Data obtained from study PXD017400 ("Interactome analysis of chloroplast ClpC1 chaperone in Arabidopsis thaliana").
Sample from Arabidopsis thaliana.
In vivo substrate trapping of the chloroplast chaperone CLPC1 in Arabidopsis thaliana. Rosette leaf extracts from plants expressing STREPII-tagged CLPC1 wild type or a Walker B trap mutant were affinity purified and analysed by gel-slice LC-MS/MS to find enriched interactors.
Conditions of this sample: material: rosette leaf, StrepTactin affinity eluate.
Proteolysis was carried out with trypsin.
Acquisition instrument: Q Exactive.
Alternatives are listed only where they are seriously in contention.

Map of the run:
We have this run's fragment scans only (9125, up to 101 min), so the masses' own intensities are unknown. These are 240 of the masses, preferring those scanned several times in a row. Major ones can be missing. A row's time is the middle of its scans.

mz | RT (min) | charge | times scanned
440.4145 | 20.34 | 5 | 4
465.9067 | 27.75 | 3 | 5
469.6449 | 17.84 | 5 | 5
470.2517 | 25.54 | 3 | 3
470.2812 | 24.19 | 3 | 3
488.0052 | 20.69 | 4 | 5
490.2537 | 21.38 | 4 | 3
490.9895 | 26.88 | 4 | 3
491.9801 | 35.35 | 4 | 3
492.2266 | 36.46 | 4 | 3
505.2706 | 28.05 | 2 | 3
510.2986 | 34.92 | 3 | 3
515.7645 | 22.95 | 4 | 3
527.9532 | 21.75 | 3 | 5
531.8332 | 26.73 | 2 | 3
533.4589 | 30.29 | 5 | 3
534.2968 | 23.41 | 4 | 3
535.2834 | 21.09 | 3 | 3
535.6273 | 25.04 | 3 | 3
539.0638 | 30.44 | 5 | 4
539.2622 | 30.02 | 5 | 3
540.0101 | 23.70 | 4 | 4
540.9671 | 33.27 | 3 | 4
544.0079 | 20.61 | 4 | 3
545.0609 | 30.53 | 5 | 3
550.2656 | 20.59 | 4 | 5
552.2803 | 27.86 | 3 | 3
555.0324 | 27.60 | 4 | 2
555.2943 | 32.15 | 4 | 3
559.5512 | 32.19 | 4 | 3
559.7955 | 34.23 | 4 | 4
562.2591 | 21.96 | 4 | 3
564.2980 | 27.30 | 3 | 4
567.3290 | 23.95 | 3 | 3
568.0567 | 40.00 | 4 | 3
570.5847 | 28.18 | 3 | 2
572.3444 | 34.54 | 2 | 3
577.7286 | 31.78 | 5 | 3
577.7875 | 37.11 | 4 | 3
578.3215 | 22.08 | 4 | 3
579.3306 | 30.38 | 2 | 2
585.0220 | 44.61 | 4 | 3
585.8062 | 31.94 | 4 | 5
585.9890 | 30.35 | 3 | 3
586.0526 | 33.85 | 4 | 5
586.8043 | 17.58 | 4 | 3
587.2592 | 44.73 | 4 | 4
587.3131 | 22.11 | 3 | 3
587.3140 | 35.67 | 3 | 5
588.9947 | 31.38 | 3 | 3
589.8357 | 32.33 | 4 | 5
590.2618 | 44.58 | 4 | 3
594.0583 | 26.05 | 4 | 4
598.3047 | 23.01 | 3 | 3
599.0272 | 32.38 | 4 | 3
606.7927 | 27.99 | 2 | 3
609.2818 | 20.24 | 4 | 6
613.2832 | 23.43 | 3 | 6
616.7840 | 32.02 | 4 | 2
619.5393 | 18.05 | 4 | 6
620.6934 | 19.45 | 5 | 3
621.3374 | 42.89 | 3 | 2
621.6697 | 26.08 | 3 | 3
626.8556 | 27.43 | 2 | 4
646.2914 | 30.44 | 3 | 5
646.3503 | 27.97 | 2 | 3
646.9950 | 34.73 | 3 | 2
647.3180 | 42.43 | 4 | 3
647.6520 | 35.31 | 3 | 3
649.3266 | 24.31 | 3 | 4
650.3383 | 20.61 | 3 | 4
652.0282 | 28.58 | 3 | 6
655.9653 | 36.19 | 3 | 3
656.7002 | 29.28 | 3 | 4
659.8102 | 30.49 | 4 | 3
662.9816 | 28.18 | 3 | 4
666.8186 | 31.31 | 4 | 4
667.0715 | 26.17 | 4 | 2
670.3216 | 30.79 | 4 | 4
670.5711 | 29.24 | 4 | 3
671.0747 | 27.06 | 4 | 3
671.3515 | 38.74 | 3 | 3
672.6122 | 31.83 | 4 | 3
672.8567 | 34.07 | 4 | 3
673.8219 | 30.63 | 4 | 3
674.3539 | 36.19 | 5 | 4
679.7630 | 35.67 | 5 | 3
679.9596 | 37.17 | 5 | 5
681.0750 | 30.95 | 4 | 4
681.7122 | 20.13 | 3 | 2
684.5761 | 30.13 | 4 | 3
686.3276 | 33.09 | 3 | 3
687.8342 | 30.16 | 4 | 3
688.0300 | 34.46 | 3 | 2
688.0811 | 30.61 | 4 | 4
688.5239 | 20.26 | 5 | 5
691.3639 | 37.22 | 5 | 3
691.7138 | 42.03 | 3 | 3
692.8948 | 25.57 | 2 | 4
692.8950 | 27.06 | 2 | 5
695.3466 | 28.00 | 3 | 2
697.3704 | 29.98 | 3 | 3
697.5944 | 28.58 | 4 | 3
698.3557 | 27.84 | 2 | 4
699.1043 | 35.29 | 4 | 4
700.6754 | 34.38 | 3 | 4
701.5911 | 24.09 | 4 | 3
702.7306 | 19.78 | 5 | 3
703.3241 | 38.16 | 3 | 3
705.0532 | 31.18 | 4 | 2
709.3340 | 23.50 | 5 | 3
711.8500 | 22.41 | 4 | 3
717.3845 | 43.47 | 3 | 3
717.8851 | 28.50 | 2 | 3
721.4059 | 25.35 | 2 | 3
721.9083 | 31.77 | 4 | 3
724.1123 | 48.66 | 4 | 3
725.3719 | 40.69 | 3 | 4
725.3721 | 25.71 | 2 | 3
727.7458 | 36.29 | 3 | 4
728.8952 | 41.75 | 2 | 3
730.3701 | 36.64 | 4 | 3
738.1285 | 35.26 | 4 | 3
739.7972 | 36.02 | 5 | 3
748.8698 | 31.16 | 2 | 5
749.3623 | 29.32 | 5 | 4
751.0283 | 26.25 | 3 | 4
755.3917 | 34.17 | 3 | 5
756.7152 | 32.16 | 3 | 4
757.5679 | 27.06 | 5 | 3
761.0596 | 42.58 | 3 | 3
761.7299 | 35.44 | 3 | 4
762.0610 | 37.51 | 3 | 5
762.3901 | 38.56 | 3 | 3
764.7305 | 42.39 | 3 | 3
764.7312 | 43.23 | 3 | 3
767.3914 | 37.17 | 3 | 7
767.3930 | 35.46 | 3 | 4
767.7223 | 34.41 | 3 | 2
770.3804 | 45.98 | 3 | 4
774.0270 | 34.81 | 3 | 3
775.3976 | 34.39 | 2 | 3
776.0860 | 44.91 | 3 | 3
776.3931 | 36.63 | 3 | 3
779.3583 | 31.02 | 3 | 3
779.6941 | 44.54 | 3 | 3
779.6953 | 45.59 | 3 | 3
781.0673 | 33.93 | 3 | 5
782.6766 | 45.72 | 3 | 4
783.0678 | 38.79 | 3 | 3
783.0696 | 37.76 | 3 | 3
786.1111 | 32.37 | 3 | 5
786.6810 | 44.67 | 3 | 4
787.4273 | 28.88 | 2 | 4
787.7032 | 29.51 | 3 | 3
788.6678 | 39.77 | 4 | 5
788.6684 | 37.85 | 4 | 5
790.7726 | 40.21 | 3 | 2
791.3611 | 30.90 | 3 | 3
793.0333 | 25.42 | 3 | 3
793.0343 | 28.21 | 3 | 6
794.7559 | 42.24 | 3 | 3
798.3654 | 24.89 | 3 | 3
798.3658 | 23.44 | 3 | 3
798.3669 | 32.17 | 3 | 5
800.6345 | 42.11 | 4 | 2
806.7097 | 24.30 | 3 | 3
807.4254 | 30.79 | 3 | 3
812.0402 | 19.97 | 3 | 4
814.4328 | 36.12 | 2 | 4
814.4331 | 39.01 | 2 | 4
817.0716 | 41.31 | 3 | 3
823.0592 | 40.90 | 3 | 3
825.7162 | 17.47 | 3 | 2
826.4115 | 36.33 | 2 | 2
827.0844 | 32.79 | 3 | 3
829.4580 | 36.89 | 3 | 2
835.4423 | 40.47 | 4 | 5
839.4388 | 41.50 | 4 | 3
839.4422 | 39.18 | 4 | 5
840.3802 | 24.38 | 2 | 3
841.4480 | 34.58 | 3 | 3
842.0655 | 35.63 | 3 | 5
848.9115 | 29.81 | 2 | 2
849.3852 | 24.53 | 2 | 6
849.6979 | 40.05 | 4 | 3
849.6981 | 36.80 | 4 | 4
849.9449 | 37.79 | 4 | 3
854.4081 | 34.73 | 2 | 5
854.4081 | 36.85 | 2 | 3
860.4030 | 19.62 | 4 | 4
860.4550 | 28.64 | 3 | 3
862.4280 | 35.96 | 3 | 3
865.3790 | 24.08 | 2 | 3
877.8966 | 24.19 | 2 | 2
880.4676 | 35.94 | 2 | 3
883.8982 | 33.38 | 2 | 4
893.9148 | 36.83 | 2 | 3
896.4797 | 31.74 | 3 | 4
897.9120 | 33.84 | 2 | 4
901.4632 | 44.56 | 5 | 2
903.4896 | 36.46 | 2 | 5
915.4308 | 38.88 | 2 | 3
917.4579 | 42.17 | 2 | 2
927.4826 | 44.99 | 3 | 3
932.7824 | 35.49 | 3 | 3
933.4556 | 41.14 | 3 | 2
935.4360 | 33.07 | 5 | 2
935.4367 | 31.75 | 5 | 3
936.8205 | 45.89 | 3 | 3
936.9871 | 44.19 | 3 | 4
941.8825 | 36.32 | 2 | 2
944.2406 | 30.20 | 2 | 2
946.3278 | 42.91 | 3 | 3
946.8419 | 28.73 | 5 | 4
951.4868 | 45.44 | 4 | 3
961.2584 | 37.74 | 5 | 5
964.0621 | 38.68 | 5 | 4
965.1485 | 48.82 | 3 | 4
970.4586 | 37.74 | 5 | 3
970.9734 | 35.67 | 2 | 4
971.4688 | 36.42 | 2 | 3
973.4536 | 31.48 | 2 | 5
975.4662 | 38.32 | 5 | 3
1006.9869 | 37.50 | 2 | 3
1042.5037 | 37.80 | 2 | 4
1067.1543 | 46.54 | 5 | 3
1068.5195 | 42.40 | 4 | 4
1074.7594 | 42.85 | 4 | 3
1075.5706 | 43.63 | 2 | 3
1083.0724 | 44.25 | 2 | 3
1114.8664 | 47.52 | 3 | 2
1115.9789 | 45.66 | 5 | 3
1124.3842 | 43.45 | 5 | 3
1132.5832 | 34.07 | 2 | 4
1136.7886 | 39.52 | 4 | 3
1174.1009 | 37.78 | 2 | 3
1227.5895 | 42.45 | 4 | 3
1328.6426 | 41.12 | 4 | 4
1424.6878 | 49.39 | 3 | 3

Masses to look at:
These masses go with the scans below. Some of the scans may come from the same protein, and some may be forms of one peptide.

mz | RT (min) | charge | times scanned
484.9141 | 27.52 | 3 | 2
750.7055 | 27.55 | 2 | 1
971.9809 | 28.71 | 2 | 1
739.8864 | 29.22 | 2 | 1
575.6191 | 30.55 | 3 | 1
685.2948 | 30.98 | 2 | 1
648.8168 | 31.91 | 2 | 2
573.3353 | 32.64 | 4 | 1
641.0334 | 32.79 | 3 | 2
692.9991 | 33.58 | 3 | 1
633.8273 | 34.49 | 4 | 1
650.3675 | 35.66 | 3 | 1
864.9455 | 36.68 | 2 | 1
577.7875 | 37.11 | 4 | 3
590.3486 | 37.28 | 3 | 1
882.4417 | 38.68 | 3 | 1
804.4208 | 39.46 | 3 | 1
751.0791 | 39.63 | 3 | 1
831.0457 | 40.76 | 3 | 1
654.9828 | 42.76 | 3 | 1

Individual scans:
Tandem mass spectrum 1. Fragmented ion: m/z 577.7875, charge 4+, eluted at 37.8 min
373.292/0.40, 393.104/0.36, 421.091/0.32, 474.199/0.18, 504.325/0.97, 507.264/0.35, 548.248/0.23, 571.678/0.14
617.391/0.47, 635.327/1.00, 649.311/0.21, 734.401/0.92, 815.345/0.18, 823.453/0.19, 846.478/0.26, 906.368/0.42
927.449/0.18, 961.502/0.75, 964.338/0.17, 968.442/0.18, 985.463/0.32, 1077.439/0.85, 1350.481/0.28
Best candidate: no reliable match

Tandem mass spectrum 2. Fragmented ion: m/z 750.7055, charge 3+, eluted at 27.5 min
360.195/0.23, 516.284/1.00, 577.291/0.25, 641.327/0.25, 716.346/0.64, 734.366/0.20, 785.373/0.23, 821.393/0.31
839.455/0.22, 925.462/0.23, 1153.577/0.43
Best candidate: unknown

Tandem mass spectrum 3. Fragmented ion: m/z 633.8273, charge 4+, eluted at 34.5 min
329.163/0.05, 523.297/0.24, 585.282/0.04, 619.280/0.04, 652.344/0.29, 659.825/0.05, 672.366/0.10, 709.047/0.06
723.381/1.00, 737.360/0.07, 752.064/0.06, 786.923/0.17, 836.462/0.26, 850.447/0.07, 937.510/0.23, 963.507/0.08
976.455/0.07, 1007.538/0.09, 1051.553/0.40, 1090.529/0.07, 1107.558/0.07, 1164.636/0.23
Best candidate: FNEQAEQIHSAIINTIAEGKYR
Reliability: 90%
From: Isocitrate dehydrogenase [NAD] catalytic subunit 5, mitochondrial (IDH5, Q945K7)
Annotated peaks: 523.297: y_4, 652.344: y_5, 723.381: y_6, 836.462: y_7, 937.510: y_8, 1051.553: y_9, 1164.636: y_10, 786.923: y_14^2, 1007.538: y_18^2, 963.507: y_17-NH3^2, 619.280: b_11-H2O^2

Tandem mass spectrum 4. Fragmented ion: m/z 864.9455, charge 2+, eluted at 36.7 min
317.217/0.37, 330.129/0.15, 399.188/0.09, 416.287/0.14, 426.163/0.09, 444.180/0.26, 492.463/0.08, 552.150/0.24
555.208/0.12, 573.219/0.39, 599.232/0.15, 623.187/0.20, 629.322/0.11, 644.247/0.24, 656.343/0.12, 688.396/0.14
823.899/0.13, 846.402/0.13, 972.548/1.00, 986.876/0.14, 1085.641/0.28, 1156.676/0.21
Best candidate: (fo)-QSAEEAIGNLNGTVIGK
Reliability: 35%
From: Polyadenylate-binding protein RBP47A (RBP47A, F4I3B3), if the peptide is right
Annotated peaks: 317.217: y_3, 416.287: y_4, 688.396: y_7, 972.548: y_10, 1085.641: y_11, 1156.676: y_12, 444.180: b_4, 573.219: b_5, 644.247: b_6, 426.163: b_4-H2O, 555.208: b_5-H2O, 330.129: internal-AEE

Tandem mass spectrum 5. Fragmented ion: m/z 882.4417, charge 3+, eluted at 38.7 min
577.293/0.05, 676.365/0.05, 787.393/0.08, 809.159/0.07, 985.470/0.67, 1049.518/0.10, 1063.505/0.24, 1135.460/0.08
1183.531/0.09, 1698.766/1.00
Best candidate: VFTTAGVPIEWEEHYVGTEIDPR
Reliability: 60%
From: Isocitrate dehydrogenase [NAD] catalytic subunit 5, mitochondrial (IDH5, Q945K7), if the peptide is right
Annotated peaks: 787.393: y_7, 1049.518: y_9, 985.470: y_16^2, 1063.505: y_18^2, 577.293: b_6, 676.365: b_7

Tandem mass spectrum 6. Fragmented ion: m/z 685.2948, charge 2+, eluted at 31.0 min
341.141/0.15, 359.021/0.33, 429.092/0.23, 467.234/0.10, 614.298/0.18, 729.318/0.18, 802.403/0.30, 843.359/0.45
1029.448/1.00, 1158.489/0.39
Best candidate: NPEWNDFEYR
Reliability: 99%
From: NAD(P)H-quinone oxidoreductase subunit H, chloroplastic (ndhH, P56753)
Annotated peaks: 467.234: y_3, 614.298: y_4, 729.318: y_5, 843.359: y_6, 1029.448: y_7, 1158.489: y_8, 341.141: b_3

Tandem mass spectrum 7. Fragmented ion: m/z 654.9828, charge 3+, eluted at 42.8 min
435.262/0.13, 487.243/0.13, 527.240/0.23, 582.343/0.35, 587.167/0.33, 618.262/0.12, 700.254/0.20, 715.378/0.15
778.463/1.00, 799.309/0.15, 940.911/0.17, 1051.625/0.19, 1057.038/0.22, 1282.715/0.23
Best candidate: EGNFDLVGNNTPVFFIR, carrying an aluminium ion in place of three protons (+23.958 Da) at an undetermined site
Reliability: 40%
From: Catalase-3 (CAT3, Q42547), if the peptide is right
Annotated peaks: 582.343: y_4, 778.463: y_6, 587.167: b_5, 700.254: b_6, 799.309: b_7

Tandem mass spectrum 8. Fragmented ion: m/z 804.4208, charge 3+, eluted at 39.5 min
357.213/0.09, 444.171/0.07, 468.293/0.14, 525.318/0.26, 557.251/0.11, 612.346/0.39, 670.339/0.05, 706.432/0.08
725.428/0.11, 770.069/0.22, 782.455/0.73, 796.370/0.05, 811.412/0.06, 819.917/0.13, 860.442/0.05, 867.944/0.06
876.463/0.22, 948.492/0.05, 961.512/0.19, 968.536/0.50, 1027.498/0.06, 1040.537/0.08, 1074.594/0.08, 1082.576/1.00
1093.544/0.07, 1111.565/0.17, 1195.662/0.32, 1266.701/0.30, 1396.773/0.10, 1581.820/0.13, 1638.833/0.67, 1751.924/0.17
Best candidate: no confident match

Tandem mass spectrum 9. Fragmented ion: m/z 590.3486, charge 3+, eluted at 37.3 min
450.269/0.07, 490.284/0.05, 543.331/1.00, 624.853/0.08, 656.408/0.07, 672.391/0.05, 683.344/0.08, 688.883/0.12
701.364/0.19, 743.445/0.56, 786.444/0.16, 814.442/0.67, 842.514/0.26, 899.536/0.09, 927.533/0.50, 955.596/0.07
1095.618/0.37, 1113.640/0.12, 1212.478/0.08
Best candidate: TGGRIESILVSLPLSAR
Reliability: 90%
From: Coproporphyrinogen-III oxidase 1, chloroplastic (CPX1, Q9LR75)
Annotated peaks: 543.331: y_5, 656.408: y_6, 743.445: y_7, 842.514: y_8, 955.596: y_9, 701.364: b_7, 814.442: b_8, 927.533: b_9, 1113.640: b_11, 683.344: b_7-H2O, 1095.618: b_11-H2O, 899.536: a_9

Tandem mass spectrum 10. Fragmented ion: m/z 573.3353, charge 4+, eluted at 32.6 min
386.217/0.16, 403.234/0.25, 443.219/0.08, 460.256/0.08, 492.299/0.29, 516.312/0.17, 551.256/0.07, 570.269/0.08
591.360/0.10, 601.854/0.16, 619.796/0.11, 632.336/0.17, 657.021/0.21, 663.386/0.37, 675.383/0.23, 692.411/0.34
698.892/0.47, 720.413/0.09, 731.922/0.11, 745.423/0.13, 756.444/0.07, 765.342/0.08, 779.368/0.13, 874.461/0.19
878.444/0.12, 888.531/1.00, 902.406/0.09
Best candidate: IKDEKTLLFGEKPVTVFGIR
Reliability: 90%
From: Glyceraldehyde-3-phosphate dehydrogenase GAPC1, cytosolic (GAPC1, P25858)
Annotated peaks: 492.299: y_4, 591.360: y_5, 692.411: y_6, 888.531: y_8, 601.854: y_11^2, 675.383: y_12^2, 731.922: y_13^2

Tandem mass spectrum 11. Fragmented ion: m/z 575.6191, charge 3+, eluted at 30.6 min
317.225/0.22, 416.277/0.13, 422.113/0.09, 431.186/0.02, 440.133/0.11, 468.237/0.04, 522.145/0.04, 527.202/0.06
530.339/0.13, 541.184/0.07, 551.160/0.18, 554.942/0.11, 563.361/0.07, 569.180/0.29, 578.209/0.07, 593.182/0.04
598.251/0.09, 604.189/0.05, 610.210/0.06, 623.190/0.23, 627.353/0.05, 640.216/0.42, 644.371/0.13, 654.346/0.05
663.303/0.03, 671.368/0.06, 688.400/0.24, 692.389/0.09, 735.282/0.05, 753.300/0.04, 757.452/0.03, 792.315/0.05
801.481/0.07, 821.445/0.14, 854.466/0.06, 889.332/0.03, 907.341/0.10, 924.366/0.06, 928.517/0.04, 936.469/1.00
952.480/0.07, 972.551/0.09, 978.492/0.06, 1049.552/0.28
Best candidate: QSAEEAIGNLNGTVIGK plus an aluminium ion in place of three protons (+23.958 Da), site not determined
Reliability: 40%
From: Polyadenylate-binding protein RBP47A (RBP47A, F4I3B3), if the peptide is right
Annotated peaks: 688.400: y_7, 801.481: y_8, 972.551: y_10, 440.133: b_4, 569.180: b_5, 640.216: b_6, 753.300: b_7, 924.366: b_9, 671.368: y_7-NH3, 623.190: b_6-NH3, 735.282: b_7-H2O, 792.315: b_8-H2O, 907.341: b_9-NH3, 541.184: a_5

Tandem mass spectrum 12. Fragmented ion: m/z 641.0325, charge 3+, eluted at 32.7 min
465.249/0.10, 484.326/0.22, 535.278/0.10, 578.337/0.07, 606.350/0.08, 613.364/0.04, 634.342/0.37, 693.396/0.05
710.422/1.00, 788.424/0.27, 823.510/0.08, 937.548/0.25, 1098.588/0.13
Best candidate: HHLFVPGPVNIPEPVIR
Reliability: 99%
From: Serine--glyoxylate aminotransferase (AGT1, Q56YA5)
Annotated peaks: 484.326: y_4, 613.364: y_5, 710.422: y_6, 823.510: y_7, 937.548: y_8, 535.278: b_4, 634.342: b_5, 788.424: b_7, 1098.588: b_10, 693.396: y_6-NH3, 606.350: a_5, 465.249: internal-PGPVN

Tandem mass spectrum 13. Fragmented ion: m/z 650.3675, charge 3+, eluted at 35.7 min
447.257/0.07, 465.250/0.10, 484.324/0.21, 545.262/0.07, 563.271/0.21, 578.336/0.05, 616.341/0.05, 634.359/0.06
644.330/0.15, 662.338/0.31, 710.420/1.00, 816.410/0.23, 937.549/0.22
Best candidate: (fo)-HHLFVPGPVNIPEPVIR
Reliability: 40%
From: Serine--glyoxylate aminotransferase (AGT1, Q56YA5), if the peptide is right
Annotated peaks: 484.324: y_4, 710.420: y_6, 937.549: y_8, 563.271: b_4, 662.338: b_5, 816.410: b_7, 545.262: b_4-H2O, 644.330: b_5-H2O

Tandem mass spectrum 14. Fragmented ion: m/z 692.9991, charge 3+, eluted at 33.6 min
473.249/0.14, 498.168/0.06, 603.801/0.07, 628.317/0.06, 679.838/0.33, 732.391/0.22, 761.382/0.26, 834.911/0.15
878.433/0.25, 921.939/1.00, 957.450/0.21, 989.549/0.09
Best candidate: YASSFYGPFREALDSNPR
Reliability: 90%
From: Delta-aminolevulinic acid dehydratase 1, chloroplastic (HEMB1, Q9SFH9)
Annotated peaks: 473.249: y_4, 679.838: y_12^2, 761.382: y_13^2, 834.911: y_14^2, 878.433: y_15^2, 921.939: y_16^2, 957.450: y_17^2

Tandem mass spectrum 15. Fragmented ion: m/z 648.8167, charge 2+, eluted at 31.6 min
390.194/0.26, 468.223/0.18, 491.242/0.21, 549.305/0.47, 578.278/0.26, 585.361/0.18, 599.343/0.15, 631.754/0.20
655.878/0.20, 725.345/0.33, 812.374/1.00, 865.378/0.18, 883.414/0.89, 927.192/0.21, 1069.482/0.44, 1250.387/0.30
Best candidate: LNWASFSTGE(cam)K
Reliability: 55%
Runners-up: LNWASFSTGEK(cam) (15%)
From: Polyadenylate-binding protein RBP47A (RBP47A, F4I3B3) (or a close relative), if the peptide is right
Annotated peaks, assuming the first: 390.194: y_3, 491.242: y_4, 578.278: y_5, 725.345: y_6, 812.374: y_7, 883.414: y_8, 1069.482: y_9, 468.223: b_4-NH3

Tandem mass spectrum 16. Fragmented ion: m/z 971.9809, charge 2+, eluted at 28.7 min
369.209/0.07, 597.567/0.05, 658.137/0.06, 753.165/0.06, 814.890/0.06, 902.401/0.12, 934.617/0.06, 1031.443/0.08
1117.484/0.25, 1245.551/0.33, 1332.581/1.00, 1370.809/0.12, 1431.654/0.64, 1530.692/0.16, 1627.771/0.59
Best candidate: LTTPVVSGASQGSGEYFSR
Reliability: 90%
From: Protein ASPARTIC PROTEASE IN GUARD CELL 1 (ASPG1, Q9LS40)
Annotated peaks: 902.401: y_8, 1117.484: y_10, 1245.551: y_12, 1332.581: y_13, 1431.654: y_14, 1627.771: y_16

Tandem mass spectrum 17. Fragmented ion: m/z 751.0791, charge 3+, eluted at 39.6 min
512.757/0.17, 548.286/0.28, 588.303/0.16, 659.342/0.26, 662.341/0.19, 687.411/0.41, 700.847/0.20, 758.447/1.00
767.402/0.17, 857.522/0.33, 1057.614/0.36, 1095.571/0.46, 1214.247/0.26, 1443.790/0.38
Best candidate: SM(ox)IGHLLGAAGAVEAVATVQAIR
Reliability: 90%
From: 3-oxoacyl-[acyl-carrier-protein] synthase II, chloroplastic (KAS2, Q9C9P4)
Annotated peaks: 687.411: y_6, 758.447: y_7, 857.522: y_8, 1057.614: y_10, 512.757: b_11^2, 1095.571: b_12, 548.286: b_12^2, 662.341: b_14^2

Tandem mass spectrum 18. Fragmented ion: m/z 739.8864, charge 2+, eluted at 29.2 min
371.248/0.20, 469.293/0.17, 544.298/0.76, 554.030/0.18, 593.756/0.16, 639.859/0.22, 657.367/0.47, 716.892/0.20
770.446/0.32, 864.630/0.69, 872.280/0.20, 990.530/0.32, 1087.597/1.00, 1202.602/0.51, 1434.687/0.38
Best candidate: LYDPGYLNTAPVR
Reliability: 90%
From: Citrate synthase 1, peroxisomal (CSY1, Q9LXS7) (or a close relative)
Annotated peaks: 657.367: y_6, 770.446: y_7, 990.530: y_9, 1087.597: y_10, 544.298: y_10^2, 1202.602: y_11

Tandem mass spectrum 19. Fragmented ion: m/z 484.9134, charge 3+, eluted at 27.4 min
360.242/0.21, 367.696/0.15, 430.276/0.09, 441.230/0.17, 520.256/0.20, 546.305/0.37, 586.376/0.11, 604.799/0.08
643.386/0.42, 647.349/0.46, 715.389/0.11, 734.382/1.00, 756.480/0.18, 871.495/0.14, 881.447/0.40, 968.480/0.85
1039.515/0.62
Best candidate: LNWASFSTGEK(cam)R
Reliability: 65%
From: Polyadenylate-binding protein RBP47A (RBP47A, F4I3B3) (or a close relative), if the peptide is right
Annotated peaks: 360.242: y_2, 546.305: y_4, 647.349: y_5, 734.382: y_6, 367.696: y_6^2, 881.447: y_7, 441.230: y_7^2, 968.480: y_8, 1039.515: y_9, 520.256: y_9^2, 604.799: y_10-NH3^2

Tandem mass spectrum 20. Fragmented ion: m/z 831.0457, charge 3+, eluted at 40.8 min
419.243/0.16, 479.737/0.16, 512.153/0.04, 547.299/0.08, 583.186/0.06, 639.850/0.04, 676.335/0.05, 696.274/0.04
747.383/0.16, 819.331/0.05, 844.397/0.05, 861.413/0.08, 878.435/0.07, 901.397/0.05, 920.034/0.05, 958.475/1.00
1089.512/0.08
Best candidate: SAAEEALQSFSGVTMPNAEQPFR with an aluminium ion in place of three protons (+23.958 Da) (unlocalised)
Reliability: 40%
From: Polyadenylate-binding protein RBP47A (RBP47A, F4I3B3), if the peptide is right
Annotated peaks: 419.243: y_3, 547.299: y_4, 676.335: y_5, 747.383: y_6, 861.413: y_7, 958.475: y_8, 479.737: y_8^2, 1089.512: y_9, 512.153: b_5, 583.186: b_6, 696.274: b_7, 844.397: y_7-NH3

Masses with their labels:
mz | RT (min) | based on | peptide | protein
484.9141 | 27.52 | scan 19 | LNWASFSTGEK(cam)R (uncertain) | RBP47A (or a close relative), if the peptide is right
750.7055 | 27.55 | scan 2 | not assigned | -
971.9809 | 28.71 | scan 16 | LTTPVVSGASQGSGEYFSR | ASPG1
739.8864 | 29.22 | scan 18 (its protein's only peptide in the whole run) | LYDPGYLNTAPVR | CSY1 (or a close relative) (rests on one peptide)
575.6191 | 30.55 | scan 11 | QSAEEAIGNLNGTVIGK + an aluminium ion in place of three protons (+23.958 Da) (site open) (only a guess) | RBP47A, if the peptide is right
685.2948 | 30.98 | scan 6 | NPEWNDFEYR | ndhH
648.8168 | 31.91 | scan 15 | LNWASFSTGE(cam)K (uncertain) | RBP47A (or a close relative), if the peptide is right
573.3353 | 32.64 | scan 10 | IKDEKTLLFGEKPVTVFGIR | GAPC1
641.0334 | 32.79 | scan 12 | HHLFVPGPVNIPEPVIR | AGT1
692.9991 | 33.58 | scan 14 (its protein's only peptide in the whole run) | YASSFYGPFREALDSNPR | HEMB1 (rests on one peptide)
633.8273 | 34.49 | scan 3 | FNEQAEQIHSAIINTIAEGKYR | IDH5
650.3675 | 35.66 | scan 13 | (fo)-HHLFVPGPVNIPEPVIR (only a guess) | AGT1, if the peptide is right
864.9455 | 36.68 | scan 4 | (fo)-QSAEEAIGNLNGTVIGK (only a guess) | RBP47A, if the peptide is right
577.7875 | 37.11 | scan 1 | not assigned | -
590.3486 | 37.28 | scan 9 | TGGRIESILVSLPLSAR | CPX1
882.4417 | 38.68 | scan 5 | VFTTAGVPIEWEEHYVGTEIDPR (uncertain) | IDH5, if the peptide is right
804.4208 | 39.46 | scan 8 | not assigned | -
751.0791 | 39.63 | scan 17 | SM(ox)IGHLLGAAGAVEAVATVQAIR | KAS2
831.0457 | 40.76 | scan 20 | SAAEEALQSFSGVTMPNAEQPFR plus an aluminium ion in place of three protons (+23.958 Da), site not determined (only a guess) | RBP47A, if the peptide is right
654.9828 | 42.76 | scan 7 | EGNFDLVGNNTPVFFIR, carrying an aluminium ion in place of three protons (+23.958 Da) at an undetermined site (only a guess) | CAT3, if the peptide is right